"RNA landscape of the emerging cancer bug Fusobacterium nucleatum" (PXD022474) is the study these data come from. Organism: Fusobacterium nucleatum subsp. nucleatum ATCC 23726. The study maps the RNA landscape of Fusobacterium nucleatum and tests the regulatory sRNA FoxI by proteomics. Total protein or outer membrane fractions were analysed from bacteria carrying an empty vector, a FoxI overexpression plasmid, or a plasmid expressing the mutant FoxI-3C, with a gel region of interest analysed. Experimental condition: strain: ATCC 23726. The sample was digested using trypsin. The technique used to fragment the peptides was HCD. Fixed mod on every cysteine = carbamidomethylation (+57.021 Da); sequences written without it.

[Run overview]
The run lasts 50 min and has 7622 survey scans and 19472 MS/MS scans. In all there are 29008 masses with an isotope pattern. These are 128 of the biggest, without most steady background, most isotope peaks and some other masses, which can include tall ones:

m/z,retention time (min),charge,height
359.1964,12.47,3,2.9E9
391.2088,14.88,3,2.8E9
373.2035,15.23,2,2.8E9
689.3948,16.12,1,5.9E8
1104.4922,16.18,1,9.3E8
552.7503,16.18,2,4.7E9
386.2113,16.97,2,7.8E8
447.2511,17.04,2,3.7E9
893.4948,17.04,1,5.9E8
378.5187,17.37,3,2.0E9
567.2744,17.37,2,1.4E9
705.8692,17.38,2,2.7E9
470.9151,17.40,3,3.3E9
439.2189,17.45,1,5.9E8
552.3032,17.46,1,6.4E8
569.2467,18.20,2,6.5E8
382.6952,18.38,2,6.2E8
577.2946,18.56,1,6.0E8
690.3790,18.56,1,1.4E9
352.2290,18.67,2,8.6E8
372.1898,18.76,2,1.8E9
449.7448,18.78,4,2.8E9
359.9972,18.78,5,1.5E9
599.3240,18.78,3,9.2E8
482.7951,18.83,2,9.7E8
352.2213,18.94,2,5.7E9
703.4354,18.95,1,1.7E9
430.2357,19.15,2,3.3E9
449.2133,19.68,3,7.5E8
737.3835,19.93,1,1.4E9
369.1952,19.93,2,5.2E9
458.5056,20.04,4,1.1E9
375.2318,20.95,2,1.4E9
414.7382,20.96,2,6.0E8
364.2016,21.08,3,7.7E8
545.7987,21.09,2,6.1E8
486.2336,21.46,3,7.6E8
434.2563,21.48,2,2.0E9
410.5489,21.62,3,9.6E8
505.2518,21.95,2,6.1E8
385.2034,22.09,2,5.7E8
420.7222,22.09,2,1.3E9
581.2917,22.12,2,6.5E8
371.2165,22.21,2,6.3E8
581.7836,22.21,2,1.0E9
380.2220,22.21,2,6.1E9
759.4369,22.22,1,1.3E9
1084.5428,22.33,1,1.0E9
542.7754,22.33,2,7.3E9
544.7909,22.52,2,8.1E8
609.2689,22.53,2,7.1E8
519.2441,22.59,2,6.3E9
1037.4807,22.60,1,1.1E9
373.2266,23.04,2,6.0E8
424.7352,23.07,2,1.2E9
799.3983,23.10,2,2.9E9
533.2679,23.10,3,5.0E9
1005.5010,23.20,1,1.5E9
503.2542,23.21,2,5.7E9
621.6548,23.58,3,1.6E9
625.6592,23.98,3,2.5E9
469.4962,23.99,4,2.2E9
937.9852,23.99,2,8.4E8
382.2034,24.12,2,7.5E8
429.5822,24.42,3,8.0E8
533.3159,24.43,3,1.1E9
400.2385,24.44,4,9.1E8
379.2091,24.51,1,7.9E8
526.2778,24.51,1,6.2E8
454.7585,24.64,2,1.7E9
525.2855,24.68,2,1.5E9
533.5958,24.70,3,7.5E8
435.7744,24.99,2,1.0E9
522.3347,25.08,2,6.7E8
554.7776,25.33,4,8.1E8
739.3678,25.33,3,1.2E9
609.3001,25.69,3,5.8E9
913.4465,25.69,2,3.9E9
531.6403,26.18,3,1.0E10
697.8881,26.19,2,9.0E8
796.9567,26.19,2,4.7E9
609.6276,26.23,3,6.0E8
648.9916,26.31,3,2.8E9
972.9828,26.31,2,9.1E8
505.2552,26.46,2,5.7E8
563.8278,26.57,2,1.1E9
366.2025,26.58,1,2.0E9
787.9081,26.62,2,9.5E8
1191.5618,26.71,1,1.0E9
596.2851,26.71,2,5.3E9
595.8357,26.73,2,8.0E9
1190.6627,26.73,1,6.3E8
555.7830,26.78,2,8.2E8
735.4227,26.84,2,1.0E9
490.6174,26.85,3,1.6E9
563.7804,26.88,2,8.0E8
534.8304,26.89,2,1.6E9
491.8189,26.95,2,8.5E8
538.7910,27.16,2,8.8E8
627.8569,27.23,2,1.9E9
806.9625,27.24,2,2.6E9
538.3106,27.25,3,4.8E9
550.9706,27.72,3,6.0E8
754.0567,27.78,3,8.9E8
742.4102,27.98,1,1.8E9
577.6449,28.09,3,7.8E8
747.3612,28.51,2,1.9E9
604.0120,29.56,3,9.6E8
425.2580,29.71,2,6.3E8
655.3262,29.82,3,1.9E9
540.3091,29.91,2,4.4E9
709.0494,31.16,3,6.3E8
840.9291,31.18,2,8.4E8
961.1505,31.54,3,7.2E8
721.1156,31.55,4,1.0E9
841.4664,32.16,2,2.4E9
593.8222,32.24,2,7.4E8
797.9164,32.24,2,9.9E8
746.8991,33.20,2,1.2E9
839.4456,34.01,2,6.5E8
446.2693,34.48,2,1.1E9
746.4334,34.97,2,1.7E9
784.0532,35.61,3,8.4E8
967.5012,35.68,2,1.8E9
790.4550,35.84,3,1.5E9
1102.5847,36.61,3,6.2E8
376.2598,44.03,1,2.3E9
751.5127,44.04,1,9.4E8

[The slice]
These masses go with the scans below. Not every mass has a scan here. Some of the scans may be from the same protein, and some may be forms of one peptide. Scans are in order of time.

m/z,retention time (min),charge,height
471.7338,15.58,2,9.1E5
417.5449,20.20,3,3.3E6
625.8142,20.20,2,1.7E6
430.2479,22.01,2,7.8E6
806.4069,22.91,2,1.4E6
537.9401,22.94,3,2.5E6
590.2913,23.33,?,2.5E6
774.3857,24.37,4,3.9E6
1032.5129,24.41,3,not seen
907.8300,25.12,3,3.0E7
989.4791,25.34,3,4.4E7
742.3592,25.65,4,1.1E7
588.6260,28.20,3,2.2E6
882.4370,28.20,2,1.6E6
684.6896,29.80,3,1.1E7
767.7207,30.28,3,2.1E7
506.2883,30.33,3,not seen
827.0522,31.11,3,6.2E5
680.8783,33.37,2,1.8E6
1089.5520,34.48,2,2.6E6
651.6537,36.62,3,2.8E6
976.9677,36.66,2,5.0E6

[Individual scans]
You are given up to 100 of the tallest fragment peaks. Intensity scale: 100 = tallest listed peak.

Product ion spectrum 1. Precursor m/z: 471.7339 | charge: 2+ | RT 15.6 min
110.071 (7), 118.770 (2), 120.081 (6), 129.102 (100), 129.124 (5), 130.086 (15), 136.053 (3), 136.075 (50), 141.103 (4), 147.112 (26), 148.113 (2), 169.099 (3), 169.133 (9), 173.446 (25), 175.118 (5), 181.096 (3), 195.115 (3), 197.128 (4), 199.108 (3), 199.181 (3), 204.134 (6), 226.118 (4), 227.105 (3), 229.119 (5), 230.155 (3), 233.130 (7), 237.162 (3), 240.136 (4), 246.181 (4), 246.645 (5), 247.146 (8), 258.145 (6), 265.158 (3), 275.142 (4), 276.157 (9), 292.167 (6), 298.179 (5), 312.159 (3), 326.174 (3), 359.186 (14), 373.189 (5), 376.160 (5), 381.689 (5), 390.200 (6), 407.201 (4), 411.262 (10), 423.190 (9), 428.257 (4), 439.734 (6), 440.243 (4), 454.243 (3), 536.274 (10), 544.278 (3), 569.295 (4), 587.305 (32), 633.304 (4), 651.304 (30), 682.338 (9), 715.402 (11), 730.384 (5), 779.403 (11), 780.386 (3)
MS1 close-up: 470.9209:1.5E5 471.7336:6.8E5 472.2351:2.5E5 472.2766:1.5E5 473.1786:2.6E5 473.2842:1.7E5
Fragment matches: {"y1": 147.112, "y2": 276.157, "y3": 423.190, "y4": 536.274, "y5": 651.304, "y6": 779.403, "y6++": 390.200, "b2": 292.167, "y1-H2O": 129.102, "y1-NH3": 130.086, "y2-H2O": 258.145, "y5-CH4SO": 587.305, "y6-CH4SO": 715.402, "y6-NH3++": 381.689, "b2-NH3": 275.142, "precursor-CH4SO++": 439.734, "Imm-Y": 136.075}
Best hit: YKDIM[+15.9949]EK
Estimated probability: 99%
Source protein: Fic family protein (HMPREF0397_1493, D5RE58)

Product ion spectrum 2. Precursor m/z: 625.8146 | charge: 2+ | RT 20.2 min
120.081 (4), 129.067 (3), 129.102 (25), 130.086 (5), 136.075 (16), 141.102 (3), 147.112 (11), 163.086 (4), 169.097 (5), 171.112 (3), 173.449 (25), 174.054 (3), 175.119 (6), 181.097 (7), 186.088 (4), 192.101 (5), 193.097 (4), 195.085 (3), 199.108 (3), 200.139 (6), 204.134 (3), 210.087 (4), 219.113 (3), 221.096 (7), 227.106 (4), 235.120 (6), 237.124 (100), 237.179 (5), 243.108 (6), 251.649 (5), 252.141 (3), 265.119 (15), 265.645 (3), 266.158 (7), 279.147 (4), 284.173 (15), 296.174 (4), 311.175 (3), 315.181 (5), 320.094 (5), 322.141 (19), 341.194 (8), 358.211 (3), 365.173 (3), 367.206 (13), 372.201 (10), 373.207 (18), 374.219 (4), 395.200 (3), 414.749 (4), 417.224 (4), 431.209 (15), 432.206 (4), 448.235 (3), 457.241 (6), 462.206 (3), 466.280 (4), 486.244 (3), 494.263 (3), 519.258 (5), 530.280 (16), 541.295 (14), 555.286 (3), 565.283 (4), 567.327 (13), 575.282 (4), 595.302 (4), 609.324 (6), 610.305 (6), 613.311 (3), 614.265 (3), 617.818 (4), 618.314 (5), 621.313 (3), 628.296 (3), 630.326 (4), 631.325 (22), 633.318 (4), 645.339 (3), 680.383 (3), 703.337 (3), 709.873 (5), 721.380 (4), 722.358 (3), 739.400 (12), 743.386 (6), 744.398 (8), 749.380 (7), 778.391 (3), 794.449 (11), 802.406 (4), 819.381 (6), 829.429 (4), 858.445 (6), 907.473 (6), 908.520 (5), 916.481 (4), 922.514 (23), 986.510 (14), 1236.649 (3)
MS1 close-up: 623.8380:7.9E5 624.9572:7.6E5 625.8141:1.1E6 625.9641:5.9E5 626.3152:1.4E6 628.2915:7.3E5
Fragment matches: {"y1": 147.112, "y2": 284.173, "y3": 431.209, "y4": 530.280, "y5": 631.325, "y7": 858.445, "y9": 986.510, "b2": 265.119, "b3": 322.141, "y1-H2O": 129.102, "y1-NH3": 130.086, "y4-CH4SO": 466.280, "y5-CH4SO": 567.327, "y5-H2O": 613.311, "y7-CH4SO": 794.449, "y9-CH4SO": 922.514, "b7-H2O": 703.337, "b8-H2O": 802.406, "a2": 237.124, "int(GAN)": 243.108, "Imm-Y": 136.075}
Best hit: TYGANITVM[+15.9949]HK
Estimated probability: 99%
Source protein: Efflux ABC transporter, permease protein (HMPREF0397_0849, D5RCB4)

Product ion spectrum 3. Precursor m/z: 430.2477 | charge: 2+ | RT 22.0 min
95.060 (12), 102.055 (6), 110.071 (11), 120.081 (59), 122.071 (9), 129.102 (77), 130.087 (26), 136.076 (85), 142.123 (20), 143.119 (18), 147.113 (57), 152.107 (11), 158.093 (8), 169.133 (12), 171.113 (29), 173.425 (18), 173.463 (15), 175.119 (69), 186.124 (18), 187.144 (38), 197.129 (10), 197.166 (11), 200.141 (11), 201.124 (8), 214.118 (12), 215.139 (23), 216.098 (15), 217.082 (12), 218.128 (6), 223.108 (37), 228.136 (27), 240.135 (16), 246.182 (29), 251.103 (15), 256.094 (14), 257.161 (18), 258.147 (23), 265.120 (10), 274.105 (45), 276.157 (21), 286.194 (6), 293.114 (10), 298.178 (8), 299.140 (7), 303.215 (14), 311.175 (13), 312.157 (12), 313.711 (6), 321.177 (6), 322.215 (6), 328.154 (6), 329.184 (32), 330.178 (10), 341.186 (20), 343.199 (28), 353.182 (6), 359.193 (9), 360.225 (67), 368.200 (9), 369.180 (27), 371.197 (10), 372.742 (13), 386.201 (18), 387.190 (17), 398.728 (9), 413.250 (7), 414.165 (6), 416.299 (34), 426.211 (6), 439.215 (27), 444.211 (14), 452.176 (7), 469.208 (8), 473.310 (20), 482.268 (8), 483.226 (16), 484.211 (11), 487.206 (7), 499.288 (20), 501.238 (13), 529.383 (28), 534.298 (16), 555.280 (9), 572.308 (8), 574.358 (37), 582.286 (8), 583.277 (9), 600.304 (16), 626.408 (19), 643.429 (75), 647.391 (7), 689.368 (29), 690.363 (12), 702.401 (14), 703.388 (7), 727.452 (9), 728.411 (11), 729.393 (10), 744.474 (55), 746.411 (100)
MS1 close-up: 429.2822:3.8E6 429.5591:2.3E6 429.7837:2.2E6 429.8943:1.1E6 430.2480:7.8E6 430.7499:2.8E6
Fragment matches: {"y1": 147.113, "y2": 246.182, "y3": 360.225, "y4": 473.310, "y5": 574.358, "y7": 746.411, "b2": 171.113, "b4": 387.190, "y1-H2O": 129.102, "y1-NH3": 130.087, "y3-NH3": 343.199, "b4-H2O": 369.180, "a2": 143.119, "a3": 258.147, "a4": 359.193, "int(GDT-H2O)": 256.094, "int(GDT)": 274.105, "int(TIN)": 329.184, "int(DTIN)": 444.211}
Best hit: IGDTINVK
Estimated probability: 99%
Source protein: Efflux ABC transporter, permease protein (HMPREF0397_0849, D5RCB4)

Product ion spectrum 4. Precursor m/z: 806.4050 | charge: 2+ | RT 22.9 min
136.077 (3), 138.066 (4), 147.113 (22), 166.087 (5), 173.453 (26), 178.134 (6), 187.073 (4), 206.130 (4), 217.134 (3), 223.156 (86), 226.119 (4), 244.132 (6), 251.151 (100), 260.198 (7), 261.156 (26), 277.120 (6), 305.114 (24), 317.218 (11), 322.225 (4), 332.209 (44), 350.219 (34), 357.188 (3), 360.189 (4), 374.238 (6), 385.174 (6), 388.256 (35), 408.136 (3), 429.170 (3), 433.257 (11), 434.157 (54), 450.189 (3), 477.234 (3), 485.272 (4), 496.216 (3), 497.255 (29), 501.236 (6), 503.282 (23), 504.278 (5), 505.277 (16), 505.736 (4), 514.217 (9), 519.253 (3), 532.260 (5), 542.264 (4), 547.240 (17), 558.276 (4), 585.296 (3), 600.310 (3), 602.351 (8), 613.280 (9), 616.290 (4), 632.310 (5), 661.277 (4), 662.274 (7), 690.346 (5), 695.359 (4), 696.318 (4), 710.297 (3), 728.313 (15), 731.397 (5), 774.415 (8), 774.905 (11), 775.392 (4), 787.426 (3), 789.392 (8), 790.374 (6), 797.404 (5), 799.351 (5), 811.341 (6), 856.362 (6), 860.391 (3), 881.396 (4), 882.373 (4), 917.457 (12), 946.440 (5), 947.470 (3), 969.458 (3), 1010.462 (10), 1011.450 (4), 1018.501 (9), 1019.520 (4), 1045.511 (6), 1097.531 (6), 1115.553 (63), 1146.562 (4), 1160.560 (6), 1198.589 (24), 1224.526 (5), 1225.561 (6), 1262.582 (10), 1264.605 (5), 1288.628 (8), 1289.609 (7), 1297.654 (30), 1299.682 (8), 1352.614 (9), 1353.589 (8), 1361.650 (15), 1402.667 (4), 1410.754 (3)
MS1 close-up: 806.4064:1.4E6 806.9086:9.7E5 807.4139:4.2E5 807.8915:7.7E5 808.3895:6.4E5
Fragment matches: {"y1": 147.113, "y2": 260.198, "y3": 317.218, "y4": 388.256, "y5": 503.282, "y6": 602.351, "y7": 731.397, "y9": 917.457, "y10": 1018.501, "y11": 1115.553, "y11++": 558.276, "y12": 1262.582, "y13": 1361.650, "b2": 251.151, "b3": 350.219, "b4": 497.255, "b6": 695.359, "b9": 1010.462, "b9++": 505.736, "b13": 1352.614, "y5-H2O": 485.272, "y10-NH3++": 501.236, "y12-CH4SO": 1198.589, "y14-CH4SO": 1410.754, "b3-H2O": 332.209, "b4-CH4SO": 433.257, "b11-CH4SO": 1160.560, "a2": 223.156, "a3": 322.225, "precursor-H2O++": 797.404, "int(GE)": 187.073, "int(PTGE)": 385.174, "int(PTGEE)": 514.217, "int(PTGEEV)": 613.280}
Best hit: HLVM[+15.9949]PTGEEVDAGIK
Estimated probability: 99%
Source protein: Efflux ABC transporter, permease protein (HMPREF0397_0849, D5RCB4)

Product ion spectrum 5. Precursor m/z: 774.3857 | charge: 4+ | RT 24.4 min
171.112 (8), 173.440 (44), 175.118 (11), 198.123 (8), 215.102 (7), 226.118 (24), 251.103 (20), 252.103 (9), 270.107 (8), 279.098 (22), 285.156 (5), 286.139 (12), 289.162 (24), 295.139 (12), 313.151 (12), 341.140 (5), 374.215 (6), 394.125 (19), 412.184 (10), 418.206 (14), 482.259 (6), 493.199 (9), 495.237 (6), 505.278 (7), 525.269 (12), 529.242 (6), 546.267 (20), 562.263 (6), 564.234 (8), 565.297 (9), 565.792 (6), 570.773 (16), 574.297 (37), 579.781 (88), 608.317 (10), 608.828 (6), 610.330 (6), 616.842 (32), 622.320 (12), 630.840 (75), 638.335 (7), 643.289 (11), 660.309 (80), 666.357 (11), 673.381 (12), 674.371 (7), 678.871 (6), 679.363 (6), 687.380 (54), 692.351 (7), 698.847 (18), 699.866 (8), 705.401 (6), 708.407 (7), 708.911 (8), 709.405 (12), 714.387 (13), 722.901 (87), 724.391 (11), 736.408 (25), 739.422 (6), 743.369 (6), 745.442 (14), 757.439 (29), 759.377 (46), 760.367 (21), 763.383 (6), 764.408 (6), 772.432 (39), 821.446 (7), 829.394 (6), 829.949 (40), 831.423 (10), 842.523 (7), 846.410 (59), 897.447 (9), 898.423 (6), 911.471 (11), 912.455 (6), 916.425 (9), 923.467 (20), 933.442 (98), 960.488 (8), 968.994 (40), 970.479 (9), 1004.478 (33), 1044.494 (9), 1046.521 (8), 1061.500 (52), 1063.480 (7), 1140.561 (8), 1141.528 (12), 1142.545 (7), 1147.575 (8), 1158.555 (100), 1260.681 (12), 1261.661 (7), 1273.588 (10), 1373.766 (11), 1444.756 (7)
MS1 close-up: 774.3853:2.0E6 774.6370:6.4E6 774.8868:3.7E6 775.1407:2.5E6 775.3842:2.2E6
Fragment matches: {"y1": 175.118, "y2": 289.162, "y3": 418.206, "y4": 546.267, "y5": 660.309, "y6": 759.377, "y7": 846.410, "y8": 933.442, "y9": 1004.478, "y10": 1061.500, "y11": 1158.555, "y11++": 579.781, "y12": 1273.588, "b6": 736.408, "b10": 1147.575, "b10++": 574.297, "b11": 1260.681, "b11++": 630.840, "b12": 1373.766, "b12++": 687.380, "b13++": 722.901, "b14++": 772.432, "b15++": 829.949, "b16++": 911.471, "b17++": 968.994, "y4-NH3": 529.242, "y5-NH3": 643.289, "y7-NH3": 829.394, "y8-NH3": 916.425, "y11-NH3": 1141.528, "y11-H2O++": 570.773, "b10-H2O++": 565.297, "b10-NH3++": 565.792, "b11-NH3++": 622.320, "b12-NH3++": 678.871, "b13-NH3++": 714.387, "b15-NH3++": 821.446, "b17-NH3++": 960.488, "int(AV)": 171.112, "int(VD)": 215.102, "int(PGA)": 226.118, "int(DY-CO)": 251.103, "int(DPG)": 270.107, "int(DY)": 279.098, "int(AVD)": 286.139, "int(PGAS)": 313.151, "int(DYD)": 394.125, "int(PEAN)": 412.184, "int(PEANI)": 525.269}
Best hit: KIKDNHPEANIIAVDYDPGASSVNQENR
Estimated probability: 99%
Source protein: 2-hydroxyglutaryl-CoA dehydratase (HMPREF0397_0892, D5RCF7)

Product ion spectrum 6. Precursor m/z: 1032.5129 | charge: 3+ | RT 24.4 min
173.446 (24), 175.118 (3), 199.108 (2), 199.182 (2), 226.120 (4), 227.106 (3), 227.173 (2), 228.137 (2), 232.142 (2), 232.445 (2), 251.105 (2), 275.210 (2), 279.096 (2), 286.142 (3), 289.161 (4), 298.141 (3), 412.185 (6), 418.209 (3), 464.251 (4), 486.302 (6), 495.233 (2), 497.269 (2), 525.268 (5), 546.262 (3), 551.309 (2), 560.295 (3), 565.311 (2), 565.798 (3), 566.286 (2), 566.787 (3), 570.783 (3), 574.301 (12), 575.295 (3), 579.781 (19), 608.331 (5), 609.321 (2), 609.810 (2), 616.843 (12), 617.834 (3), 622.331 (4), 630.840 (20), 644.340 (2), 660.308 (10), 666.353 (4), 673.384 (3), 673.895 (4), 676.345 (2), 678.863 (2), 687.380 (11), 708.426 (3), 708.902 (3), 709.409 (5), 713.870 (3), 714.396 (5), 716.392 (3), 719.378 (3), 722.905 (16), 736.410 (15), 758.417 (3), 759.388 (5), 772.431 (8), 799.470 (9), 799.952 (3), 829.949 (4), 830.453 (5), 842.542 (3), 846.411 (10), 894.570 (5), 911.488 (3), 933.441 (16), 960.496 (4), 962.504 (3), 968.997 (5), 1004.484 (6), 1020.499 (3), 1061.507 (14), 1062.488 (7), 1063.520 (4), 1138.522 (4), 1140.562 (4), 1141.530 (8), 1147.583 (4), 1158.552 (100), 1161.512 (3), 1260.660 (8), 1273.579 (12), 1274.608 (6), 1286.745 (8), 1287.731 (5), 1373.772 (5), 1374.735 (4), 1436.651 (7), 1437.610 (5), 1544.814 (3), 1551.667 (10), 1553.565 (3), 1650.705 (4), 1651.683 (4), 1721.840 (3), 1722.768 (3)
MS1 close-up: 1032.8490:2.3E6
Fragment matches: {"y1": 175.118, "y2": 289.161, "y3": 418.209, "y4": 546.262, "y5": 660.308, "y6": 759.388, "y7": 846.411, "y8": 933.441, "y9": 1004.484, "y10": 1061.507, "y11": 1158.552, "y11++": 579.781, "y12": 1273.579, "y13": 1436.651, "y14": 1551.667, "y15": 1650.705, "b6": 736.410, "b8": 962.504, "b10": 1147.583, "b10++": 574.301, "b11": 1260.660, "b11++": 630.840, "b12": 1373.772, "b12++": 687.380, "b13++": 722.905, "b14++": 772.431, "b15++": 829.949, "b16++": 911.488, "b17++": 968.997, "y11-H2O": 1140.562, "y11-NH3": 1141.530, "y11-H2O++": 570.783, "b6-NH3": 719.378, "b11-NH3++": 622.331, "b12-NH3++": 678.863, "b13-NH3++": 714.396, "b17-NH3++": 960.496, "int(PGA)": 226.120, "int(NI)": 228.137, "int(AVD)": 286.142, "int(PEA)": 298.141, "int(PEAN)": 412.185, "int(KDNH)": 495.233, "int(PEANI)": 525.268, "b15++ 13C": 830.453}
Best hit: KIKDNHPEANIIAVDYDPGASSVNQENR via the M+1 peak
Estimated probability: 99%
Source protein: 2-hydroxyglutaryl-CoA dehydratase (HMPREF0397_0892, D5RCF7)

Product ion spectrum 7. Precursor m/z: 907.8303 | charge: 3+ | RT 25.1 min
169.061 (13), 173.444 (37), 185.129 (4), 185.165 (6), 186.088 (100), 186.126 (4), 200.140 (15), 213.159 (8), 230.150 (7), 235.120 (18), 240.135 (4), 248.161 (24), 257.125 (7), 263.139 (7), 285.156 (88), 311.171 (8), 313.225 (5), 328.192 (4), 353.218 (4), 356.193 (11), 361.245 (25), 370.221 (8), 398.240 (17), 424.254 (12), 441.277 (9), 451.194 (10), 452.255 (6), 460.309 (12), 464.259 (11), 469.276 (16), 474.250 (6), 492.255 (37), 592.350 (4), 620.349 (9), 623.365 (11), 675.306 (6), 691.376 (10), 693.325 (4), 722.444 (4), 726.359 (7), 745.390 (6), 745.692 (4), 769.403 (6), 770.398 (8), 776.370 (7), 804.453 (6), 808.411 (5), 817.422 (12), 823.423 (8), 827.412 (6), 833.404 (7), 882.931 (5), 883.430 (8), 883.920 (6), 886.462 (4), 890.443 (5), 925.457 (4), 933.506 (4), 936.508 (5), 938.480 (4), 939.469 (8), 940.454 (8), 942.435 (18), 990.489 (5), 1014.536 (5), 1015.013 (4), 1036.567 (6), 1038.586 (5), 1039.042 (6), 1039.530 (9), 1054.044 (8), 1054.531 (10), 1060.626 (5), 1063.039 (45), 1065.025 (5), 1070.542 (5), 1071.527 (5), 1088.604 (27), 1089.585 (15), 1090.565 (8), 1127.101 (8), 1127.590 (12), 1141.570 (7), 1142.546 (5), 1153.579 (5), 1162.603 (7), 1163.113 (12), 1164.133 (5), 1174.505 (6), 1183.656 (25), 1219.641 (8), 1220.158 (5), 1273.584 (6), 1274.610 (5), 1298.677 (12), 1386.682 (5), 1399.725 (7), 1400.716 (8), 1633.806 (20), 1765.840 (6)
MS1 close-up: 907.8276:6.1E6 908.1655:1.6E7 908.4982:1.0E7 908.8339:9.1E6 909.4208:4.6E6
Fragment matches: none made
Best hit: none found

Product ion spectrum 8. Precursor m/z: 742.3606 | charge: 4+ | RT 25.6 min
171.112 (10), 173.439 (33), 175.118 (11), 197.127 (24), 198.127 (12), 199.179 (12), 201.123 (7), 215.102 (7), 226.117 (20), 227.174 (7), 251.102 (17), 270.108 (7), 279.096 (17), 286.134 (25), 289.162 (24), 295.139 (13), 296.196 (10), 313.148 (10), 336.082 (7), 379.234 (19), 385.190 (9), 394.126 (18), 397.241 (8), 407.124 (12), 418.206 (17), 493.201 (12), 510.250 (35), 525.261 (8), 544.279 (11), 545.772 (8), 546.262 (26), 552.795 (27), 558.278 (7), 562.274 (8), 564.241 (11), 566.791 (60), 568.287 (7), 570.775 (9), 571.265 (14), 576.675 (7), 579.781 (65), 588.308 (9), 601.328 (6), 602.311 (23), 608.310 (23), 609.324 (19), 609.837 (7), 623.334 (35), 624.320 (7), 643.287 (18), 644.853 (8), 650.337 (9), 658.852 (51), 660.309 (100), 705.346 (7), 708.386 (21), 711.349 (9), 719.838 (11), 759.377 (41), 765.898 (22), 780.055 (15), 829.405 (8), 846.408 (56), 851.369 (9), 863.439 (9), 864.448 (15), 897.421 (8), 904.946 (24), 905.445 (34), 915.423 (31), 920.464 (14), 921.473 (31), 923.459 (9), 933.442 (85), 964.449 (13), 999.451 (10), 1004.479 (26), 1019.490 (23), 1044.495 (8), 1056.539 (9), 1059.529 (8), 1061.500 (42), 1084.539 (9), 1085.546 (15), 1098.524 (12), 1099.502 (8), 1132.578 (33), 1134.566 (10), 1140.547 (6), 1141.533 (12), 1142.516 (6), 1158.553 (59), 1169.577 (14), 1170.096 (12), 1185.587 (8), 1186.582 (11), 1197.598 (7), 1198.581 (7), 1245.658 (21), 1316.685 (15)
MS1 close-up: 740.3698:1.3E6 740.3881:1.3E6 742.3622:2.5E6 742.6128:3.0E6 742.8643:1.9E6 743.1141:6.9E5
Compared with scan 5, the neutral mass is about 128.10 Da lighter. The peaks in common include scan 5's y5, y6, y7, y8, y9, y10, y11 and y11++. Shifted by that mass, divided by the ion's charge: scan 5's b6 to 608.310 (b5 here), b10 to 1019.490 (b9 here), b10++ to 510.250 (b9++ here), b11 to 1132.578 (b10 here), b11++ to 566.791 (b10++ here).
Fragment matches: {"y1": 175.118, "y2": 289.162, "y3": 418.206, "y4": 546.262, "y5": 660.309, "y6": 759.377, "y7": 846.408, "y8": 933.442, "y9": 1004.479, "y10": 1061.500, "y11": 1158.553, "y11++": 579.781, "b5": 608.310, "b8": 905.445, "b9": 1019.490, "b9++": 510.250, "b10": 1132.578, "b10++": 566.791, "b11": 1245.658, "b11++": 623.334, "b12": 1316.685, "b12++": 658.852, "b13++": 708.386, "b14++": 765.898, "b16++": 904.946, "y5-NH3": 643.287, "y8-H2O": 915.423, "y11-H2O": 1140.547, "y11-NH3": 1141.533, "y11-H2O++": 570.775, "y11-NH3++": 571.265, "b10-NH3++": 558.278, "b12-NH3++": 650.337, "int(AV)": 171.112, "int(II-CO)": 199.179, "int(VD)": 215.102, "int(PGA)": 226.117, "int(II)": 227.174, "int(DY-CO)": 251.102, "int(DPG)": 270.108, "int(DY)": 279.096, "int(PGAS)": 313.148, "int(DYD)": 394.126}
Best hit: IKDNHPEANIIAVDYDPGASSVNQENR
Estimated probability: 99%
Source protein: 2-hydroxyglutaryl-CoA dehydratase (HMPREF0397_0892, D5RCF7)

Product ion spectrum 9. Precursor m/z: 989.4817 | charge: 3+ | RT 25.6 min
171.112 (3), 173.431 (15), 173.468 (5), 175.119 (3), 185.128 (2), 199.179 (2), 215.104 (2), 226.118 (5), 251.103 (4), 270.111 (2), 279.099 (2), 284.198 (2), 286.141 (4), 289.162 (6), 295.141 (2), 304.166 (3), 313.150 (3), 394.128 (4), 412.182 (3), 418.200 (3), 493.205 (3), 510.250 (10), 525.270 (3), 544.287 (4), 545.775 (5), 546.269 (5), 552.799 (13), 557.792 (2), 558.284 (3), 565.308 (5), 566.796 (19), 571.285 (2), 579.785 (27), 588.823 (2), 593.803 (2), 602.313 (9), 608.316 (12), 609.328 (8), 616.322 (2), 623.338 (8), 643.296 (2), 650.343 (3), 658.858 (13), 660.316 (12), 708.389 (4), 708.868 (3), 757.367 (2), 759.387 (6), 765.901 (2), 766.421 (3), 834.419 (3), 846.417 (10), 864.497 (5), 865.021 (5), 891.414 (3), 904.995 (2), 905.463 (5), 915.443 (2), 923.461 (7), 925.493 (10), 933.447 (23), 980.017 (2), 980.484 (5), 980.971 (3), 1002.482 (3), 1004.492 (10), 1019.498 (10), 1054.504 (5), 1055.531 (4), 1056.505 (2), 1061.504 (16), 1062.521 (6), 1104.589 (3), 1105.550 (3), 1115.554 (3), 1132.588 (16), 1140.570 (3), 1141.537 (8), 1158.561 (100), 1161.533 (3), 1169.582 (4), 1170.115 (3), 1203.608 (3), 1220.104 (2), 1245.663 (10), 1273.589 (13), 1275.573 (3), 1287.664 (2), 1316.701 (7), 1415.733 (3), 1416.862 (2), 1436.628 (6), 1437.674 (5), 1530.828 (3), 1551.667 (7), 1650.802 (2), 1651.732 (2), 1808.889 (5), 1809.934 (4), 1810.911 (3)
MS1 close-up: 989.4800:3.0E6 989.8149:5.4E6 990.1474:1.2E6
The same neutral mass as scan 8, in a different charge state and at about the same time. The peaks in common include that scan's y5, y6, y7, y8, y9, y10, y11 and y11++.
Fragment matches: {"y1": 175.119, "y2": 289.162, "y3": 418.200, "y4": 546.269, "y5": 660.316, "y6": 759.387, "y7": 846.417, "y8": 933.447, "y9": 1004.492, "y10": 1061.504, "y11": 1158.561, "y11++": 579.785, "y12": 1273.589, "y13": 1436.628, "y14": 1551.667, "b5": 608.316, "b7": 834.419, "b8": 905.463, "b9": 1019.498, "b9++": 510.250, "b10": 1132.588, "b10++": 566.796, "b11": 1245.663, "b11++": 623.338, "b12": 1316.701, "b12++": 658.858, "b13++": 708.389, "b14": 1530.828, "b14++": 765.901, "b16": 1808.889, "y5-NH3": 643.296, "y8-H2O": 915.443, "y11-H2O": 1140.570, "y11-NH3": 1141.537, "b9-NH3": 1002.482, "b10-NH3": 1115.554, "b10-H2O++": 557.792, "b10-NH3++": 558.284, "b12-NH3++": 650.343, "a10": 1104.589, "int(IA)": 185.128, "int(VD)": 215.104, "int(DY-CO)": 251.103, "int(DPG)": 270.111, "int(DY)": 279.099, "int(IAV)": 284.198, "int(AVD)": 286.141, "int(DYD)": 394.128, "int(PEANI)": 525.270}
Best hit: IKDNHPEANIIAVDYDPGASSVNQENR
Estimated probability: 99%
Source protein: 2-hydroxyglutaryl-CoA dehydratase (HMPREF0397_0892, D5RCF7)

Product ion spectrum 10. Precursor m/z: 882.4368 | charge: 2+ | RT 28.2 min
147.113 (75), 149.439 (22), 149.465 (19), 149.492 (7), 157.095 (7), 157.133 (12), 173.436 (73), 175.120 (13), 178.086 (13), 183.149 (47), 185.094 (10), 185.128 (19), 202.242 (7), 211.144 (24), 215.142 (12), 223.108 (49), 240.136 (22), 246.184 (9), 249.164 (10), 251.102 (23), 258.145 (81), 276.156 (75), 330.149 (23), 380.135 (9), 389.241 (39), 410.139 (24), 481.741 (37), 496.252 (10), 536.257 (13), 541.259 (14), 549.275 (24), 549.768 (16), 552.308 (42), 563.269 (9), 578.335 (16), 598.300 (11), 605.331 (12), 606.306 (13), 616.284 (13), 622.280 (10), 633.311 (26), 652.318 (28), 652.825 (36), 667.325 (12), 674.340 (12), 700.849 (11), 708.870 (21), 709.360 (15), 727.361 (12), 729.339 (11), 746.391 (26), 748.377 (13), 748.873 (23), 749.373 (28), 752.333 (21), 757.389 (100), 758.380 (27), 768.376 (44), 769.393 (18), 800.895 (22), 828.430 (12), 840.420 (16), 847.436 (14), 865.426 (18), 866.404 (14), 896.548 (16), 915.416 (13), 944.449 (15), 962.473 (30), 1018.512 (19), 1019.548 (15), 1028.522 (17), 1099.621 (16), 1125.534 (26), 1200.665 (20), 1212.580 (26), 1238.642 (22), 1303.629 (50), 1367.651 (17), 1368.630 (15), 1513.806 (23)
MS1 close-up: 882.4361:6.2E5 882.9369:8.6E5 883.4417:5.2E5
Fragment matches: {"y1": 147.113, "y2": 276.156, "y3": 389.241, "y4": 552.308, "y5": 667.325, "y6": 768.376, "y8": 1018.512, "y11": 1303.629, "y11++": 652.318, "y12++": 708.870, "y13++": 757.389, "y14++": 800.895, "b2": 251.102, "b10++": 549.275, "b11": 1212.580, "y2-H2O": 258.145, "y13-H2O++": 748.377, "y13-NH3++": 748.873, "b3-H2O": 330.149, "a2": 223.108, "int(PL-CO)": 183.149, "int(PL)": 211.144, "int(PLGNN)": 496.252, "int(PLGNNH)": 633.311, "y11++ 13C": 652.825, "y13-NH3++ 13C": 749.373}
Best hit: YSPLGNNHLTDYLEK
Estimated probability: 99%
Source protein: 2-hydroxyglutaryl-CoA dehydratase (HMPREF0397_0892, D5RCF7)

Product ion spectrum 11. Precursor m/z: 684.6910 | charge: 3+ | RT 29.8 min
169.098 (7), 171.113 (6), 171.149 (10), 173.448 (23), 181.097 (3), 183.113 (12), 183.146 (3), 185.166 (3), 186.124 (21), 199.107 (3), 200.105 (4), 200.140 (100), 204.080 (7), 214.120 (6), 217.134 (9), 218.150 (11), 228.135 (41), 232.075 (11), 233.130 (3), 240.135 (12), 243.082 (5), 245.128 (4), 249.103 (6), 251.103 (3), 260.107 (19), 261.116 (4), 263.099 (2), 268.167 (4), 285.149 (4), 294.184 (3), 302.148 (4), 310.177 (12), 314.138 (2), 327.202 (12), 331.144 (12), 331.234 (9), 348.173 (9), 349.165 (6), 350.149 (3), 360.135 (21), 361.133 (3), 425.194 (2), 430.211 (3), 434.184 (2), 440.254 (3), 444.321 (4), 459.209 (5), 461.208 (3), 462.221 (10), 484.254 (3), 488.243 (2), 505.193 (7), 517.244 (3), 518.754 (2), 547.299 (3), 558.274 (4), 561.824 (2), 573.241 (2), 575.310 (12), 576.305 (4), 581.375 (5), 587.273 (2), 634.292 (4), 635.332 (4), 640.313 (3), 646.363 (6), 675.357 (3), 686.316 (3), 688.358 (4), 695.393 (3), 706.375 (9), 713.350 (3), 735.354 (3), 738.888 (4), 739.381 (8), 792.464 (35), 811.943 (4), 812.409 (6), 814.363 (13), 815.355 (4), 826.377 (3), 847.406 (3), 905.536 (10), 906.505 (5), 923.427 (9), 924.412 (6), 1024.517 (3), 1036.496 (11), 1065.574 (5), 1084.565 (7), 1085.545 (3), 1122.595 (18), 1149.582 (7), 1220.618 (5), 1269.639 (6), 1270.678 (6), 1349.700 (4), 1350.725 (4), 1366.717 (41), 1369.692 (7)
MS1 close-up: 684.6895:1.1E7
Fragment matches: {"y2": 218.150, "y3": 331.234, "y4": 444.321, "y5": 581.375, "y7": 792.464, "y9": 1065.574, "y10": 1122.595, "y11++": 635.332, "y12": 1366.717, "b2": 228.135, "b3": 327.202, "b5": 558.274, "b6": 686.316, "y12-NH3": 1349.700, "y12-NH3++": 675.357, "y13-NH3++": 739.381, "b3-NH3": 310.177, "a2": 200.140, "int(PFG)": 302.148, "int(VCA)": 331.144, "int(CAQ)": 360.135, "int(PNHIIA)": 646.363}
Best hit: NIVCAQPFGCLPNHIIAK
Estimated probability: 99%
Source protein: 2-hydroxyglutaryl-CoA dehydratase (HMPREF0397_0892, D5RCF7)

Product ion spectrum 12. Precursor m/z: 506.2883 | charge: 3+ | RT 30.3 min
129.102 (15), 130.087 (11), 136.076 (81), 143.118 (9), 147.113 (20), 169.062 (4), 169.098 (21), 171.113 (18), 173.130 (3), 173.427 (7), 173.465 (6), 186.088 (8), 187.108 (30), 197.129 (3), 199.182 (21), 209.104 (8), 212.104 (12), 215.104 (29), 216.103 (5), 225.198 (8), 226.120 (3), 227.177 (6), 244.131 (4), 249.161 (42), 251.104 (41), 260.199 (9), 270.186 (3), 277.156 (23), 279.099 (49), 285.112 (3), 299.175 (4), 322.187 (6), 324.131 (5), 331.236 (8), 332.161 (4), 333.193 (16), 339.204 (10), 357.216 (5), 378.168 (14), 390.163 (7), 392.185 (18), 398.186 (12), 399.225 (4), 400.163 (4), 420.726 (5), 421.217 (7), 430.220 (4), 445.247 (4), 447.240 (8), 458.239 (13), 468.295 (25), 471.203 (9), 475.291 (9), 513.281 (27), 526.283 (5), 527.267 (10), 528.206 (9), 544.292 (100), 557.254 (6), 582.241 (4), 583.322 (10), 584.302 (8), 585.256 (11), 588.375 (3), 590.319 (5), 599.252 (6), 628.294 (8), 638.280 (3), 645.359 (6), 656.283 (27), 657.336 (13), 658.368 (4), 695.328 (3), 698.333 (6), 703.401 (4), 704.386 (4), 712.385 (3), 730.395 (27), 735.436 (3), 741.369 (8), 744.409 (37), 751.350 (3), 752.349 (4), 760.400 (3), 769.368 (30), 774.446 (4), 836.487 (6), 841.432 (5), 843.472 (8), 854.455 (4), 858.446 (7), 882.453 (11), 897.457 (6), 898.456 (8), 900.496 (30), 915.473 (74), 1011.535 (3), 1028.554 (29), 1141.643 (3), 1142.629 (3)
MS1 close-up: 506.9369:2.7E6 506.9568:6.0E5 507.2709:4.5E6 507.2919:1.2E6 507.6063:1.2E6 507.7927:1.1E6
Fragment matches: {"y1": 147.113, "y2": 260.199, "y4": 475.291, "y5": 588.375, "y7": 836.487, "b4": 513.281, "y1-H2O": 129.102, "y1-NH3": 130.087, "y3-NH3": 357.216}
Best hit: RIENPATFITNLK
Estimated probability: 90%
Source protein: Fic family protein (HMPREF0397_1493, D5RE58)

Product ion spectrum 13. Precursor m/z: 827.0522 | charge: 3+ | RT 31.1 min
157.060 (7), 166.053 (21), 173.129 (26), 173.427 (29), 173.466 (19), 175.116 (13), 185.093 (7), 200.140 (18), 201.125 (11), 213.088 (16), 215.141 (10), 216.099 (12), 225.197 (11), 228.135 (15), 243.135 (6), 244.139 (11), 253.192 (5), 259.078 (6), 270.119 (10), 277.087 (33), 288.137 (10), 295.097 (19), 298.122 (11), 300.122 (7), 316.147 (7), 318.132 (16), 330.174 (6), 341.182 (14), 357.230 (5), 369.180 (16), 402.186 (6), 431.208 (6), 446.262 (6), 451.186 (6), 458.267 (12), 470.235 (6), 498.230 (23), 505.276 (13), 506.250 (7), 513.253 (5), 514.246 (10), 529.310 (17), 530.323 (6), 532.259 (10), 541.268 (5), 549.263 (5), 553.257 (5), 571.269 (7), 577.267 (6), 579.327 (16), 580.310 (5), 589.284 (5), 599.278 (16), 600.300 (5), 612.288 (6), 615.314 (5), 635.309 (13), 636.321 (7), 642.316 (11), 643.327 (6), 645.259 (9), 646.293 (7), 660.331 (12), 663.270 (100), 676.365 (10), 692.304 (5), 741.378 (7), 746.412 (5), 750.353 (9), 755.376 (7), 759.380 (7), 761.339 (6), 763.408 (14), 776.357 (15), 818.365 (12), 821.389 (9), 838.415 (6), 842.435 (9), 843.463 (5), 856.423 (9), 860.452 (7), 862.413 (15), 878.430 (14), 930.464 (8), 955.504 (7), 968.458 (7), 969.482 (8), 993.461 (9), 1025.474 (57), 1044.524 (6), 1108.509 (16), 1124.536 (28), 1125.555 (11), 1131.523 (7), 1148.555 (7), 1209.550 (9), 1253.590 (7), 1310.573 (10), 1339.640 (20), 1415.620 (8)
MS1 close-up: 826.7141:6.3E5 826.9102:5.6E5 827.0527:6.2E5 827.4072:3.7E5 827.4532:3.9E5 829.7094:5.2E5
Fragment matches: none made
Best hit: no peptide assigned

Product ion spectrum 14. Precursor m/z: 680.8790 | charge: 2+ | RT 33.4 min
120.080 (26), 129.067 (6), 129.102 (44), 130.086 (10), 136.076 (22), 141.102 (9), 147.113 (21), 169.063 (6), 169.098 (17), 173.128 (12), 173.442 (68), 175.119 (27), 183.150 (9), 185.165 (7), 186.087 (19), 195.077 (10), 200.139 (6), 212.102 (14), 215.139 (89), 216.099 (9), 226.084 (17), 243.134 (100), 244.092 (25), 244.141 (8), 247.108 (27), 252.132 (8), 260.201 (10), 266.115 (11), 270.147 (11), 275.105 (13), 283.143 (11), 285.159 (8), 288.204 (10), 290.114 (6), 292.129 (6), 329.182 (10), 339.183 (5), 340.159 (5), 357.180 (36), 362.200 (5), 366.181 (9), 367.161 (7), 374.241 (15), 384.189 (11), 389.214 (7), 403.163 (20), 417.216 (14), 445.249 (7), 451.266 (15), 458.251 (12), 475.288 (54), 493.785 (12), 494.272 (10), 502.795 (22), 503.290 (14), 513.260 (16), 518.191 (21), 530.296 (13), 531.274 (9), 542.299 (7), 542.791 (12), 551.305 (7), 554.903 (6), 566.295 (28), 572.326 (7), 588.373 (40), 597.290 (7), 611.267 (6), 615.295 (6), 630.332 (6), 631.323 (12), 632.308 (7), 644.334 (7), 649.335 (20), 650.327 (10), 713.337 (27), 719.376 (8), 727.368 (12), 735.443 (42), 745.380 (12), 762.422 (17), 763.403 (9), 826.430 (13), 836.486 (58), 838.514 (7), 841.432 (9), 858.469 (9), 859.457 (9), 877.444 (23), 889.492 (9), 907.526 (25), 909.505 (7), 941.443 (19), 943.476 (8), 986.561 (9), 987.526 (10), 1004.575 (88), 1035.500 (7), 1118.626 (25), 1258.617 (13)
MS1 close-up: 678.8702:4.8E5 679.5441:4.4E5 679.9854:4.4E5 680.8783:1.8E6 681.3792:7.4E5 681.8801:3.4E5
Compared with scan 12, the neutral mass is about 156.10 Da lighter. Recurring here: scan 12's y1, y2, y4, y5 and y7. Moved by the same mass: that scan's b4 to 357.180 (b3 here).
Fragment matches: {"y1": 147.113, "y2": 260.201, "y3": 374.241, "y4": 475.288, "y5": 588.373, "y6": 735.443, "y7": 836.486, "y8": 907.526, "y9": 1004.575, "y9++": 502.795, "y10": 1118.626, "b2": 243.134, "b3": 357.180, "b9": 987.526, "y1-H2O": 129.102, "y1-NH3": 130.086, "y9-H2O": 986.561, "y9-H2O++": 493.785, "y9-NH3++": 494.272, "y10-NH3++": 551.305, "a2": 215.139, "a3": 329.182, "int(PA-CO)": 141.102, "int(PA)": 169.098, "int(NP)": 212.102, "int(TN)": 216.099, "int(EN-H2O)": 226.084, "int(EN)": 244.092, "int(PAT)": 270.147, "int(NPA)": 283.143, "int(NPAT)": 384.189, "int(PATF)": 417.216, "int(PATFI)": 530.296, "Imm-F": 120.080}
Best hit: IENPATFITNLK
Estimated probability: 99%
Source protein: Fic family protein (HMPREF0397_1493, D5RE58)

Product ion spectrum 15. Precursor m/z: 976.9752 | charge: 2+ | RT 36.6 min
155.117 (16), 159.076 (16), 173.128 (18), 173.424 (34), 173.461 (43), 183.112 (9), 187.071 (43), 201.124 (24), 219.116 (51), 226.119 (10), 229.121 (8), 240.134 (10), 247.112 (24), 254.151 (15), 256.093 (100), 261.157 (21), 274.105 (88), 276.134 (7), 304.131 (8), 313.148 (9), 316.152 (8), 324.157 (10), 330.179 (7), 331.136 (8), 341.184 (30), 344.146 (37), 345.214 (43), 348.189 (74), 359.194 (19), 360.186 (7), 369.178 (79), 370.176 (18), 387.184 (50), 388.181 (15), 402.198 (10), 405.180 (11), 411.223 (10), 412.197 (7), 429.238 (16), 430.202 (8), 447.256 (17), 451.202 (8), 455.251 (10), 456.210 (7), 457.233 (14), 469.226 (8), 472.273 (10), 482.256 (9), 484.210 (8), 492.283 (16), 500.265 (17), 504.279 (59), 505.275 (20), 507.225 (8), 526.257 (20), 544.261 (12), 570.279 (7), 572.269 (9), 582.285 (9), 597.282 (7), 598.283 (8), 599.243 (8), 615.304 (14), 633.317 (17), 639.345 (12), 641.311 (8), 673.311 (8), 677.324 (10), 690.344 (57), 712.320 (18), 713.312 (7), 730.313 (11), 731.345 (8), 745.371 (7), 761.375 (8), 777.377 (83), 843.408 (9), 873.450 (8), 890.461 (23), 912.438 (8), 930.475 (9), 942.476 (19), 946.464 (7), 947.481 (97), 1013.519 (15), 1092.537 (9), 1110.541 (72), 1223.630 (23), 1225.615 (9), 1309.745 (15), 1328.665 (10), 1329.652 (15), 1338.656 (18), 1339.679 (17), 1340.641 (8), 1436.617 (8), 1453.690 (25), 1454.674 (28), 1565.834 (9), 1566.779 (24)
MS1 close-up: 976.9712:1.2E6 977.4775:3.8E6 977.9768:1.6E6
Fragment matches: {"y2": 261.157, "y3": 348.189, "y4": 447.256, "y5": 504.279, "y6": 633.317, "y7": 690.344, "y8": 777.377, "y9": 890.461, "y10": 947.481, "y11": 1110.541, "y12": 1223.630, "y13": 1338.656, "y14": 1453.690, "y15": 1566.779, "b2": 187.071, "b3": 274.105, "b4": 387.184, "b5": 500.265, "b6": 615.304, "b8": 843.408, "y3-H2O": 330.179, "y7-NH3": 673.311, "y11-H2O": 1092.537, "b3-H2O": 256.093, "b4-H2O": 369.178, "b5-H2O": 482.256, "b6-H2O": 597.282, "b7-H2O": 712.320, "a2": 159.076, "a4": 359.194, "int(SI-CO)": 173.128, "int(SI-H2O)": 183.112, "int(SI)": 201.124, "int(LDD)": 344.146, "int(SILD)": 429.238, "int(ILDD)": 457.233}
Best hit: DASILDDLYGLSGEGVSNK
Estimated probability: 99%
Source protein: Efflux ABC transporter, permease protein (HMPREF0397_0849, D5RCB4)

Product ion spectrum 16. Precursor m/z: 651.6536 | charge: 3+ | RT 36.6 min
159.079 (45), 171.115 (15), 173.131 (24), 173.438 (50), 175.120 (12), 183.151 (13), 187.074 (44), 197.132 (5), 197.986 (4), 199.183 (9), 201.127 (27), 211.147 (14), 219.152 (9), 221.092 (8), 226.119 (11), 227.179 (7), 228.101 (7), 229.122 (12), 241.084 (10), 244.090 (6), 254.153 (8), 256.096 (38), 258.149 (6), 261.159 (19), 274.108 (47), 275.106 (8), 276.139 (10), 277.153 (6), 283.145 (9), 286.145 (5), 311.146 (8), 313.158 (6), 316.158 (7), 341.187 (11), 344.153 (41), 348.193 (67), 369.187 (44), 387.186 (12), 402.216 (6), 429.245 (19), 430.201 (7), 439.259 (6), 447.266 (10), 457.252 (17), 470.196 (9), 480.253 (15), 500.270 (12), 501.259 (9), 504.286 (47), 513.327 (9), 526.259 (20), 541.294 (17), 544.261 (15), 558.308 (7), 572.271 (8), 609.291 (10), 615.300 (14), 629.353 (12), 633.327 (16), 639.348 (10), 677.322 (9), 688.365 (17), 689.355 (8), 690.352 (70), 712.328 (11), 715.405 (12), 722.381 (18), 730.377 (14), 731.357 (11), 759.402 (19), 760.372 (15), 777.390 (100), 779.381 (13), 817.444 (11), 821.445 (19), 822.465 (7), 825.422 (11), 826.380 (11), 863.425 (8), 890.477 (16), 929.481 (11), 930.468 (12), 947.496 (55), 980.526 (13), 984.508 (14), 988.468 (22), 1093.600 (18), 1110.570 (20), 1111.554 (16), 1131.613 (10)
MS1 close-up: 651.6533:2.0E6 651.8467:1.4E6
Same neutral mass as scan 15, in a different charge state and at about the same time. The peaks in common include that scan's y3, y4, y5, y6, y7, y8, y9 and y10.
Fragment matches: {"y2": 261.159, "y3": 348.193, "y4": 447.266, "y5": 504.286, "y6": 633.327, "y7": 690.352, "y8": 777.390, "y9": 890.477, "y10": 947.496, "y11": 1110.570, "b2": 187.074, "b3": 274.108, "b4": 387.186, "b5": 500.270, "b6": 615.300, "y4-H2O": 429.245, "y10-H2O": 929.481, "y10-NH3": 930.468, "b3-H2O": 256.096, "b4-H2O": 369.187, "b7-H2O": 712.328, "b8-H2O": 825.422, "b9-H2O": 988.468, "a2": 159.079, "int(GLS)": 258.149, "int(EGV)": 286.145, "int(LDD)": 344.153}
Best hit: DASILDDLYGLSGEGVSNK
Estimated probability: 99%
Source protein: Efflux ABC transporter, permease protein (HMPREF0397_0849, D5RCB4)

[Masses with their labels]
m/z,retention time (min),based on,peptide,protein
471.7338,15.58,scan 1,YKDIM[+15.9949]EK,Fic family protein (D5RE58)
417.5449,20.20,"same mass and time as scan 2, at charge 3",TYGANITVM[+15.9949]HK,"Efflux ABC transporter, permease protein (D5RCB4)"
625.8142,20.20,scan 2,TYGANITVM[+15.9949]HK,"Efflux ABC transporter, permease protein (D5RCB4)"
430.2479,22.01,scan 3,IGDTINVK,"Efflux ABC transporter, permease protein (D5RCB4)"
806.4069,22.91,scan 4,HLVM[+15.9949]PTGEEVDAGIK,"Efflux ABC transporter, permease protein (D5RCB4)"
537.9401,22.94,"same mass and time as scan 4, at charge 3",HLVM[+15.9949]PTGEEVDAGIK,"Efflux ABC transporter, permease protein (D5RCB4)"
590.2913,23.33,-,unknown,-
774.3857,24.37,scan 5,KIKDNHPEANIIAVDYDPGASSVNQENR,2-hydroxyglutaryl-CoA dehydratase (D5RCF7)
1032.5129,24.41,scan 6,KIKDNHPEANIIAVDYDPGASSVNQENR via the M+1 peak,2-hydroxyglutaryl-CoA dehydratase (D5RCF7)
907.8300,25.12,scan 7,unknown,-
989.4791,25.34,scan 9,IKDNHPEANIIAVDYDPGASSVNQENR,2-hydroxyglutaryl-CoA dehydratase (D5RCF7)
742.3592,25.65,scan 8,IKDNHPEANIIAVDYDPGASSVNQENR,2-hydroxyglutaryl-CoA dehydratase (D5RCF7)
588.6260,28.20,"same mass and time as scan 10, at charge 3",YSPLGNNHLTDYLEK,2-hydroxyglutaryl-CoA dehydratase (D5RCF7)
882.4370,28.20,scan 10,YSPLGNNHLTDYLEK,2-hydroxyglutaryl-CoA dehydratase (D5RCF7)
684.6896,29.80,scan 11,NIVCAQPFGCLPNHIIAK,2-hydroxyglutaryl-CoA dehydratase (D5RCF7)
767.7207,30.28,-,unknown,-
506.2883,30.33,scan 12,RIENPATFITNLK,Fic family protein (D5RE58)
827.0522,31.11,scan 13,unknown,-
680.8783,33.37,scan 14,IENPATFITNLK,Fic family protein (D5RE58)
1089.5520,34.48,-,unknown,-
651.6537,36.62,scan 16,DASILDDLYGLSGEGVSNK,"Efflux ABC transporter, permease protein (D5RCB4)"
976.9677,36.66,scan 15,DASILDDLYGLSGEGVSNK,"Efflux ABC transporter, permease protein (D5RCB4)"

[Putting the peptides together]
- Scans 1, 12 and 14: 3 peptides of Fic family protein (HMPREF0397_1493, D5RE58). These scans cover residues 25-37 and 140-146 of its 420 residues.
- Scans 2, 3, 4, 15 and 16: 4 peptides of Efflux ABC transporter, permease protein (HMPREF0397_0849, D5RCB4). These scans cover residues 51-80, 129-143 and 178-185 of its 426 residues.
- Scans 5, 6, 8, 9, 10 and 11: 4 peptides of 2-hydroxyglutaryl-CoA dehydratase (HMPREF0397_0892, D5RCF7). These scans cover residues 221-235, 340-357 and 362-389 of its 407 residues.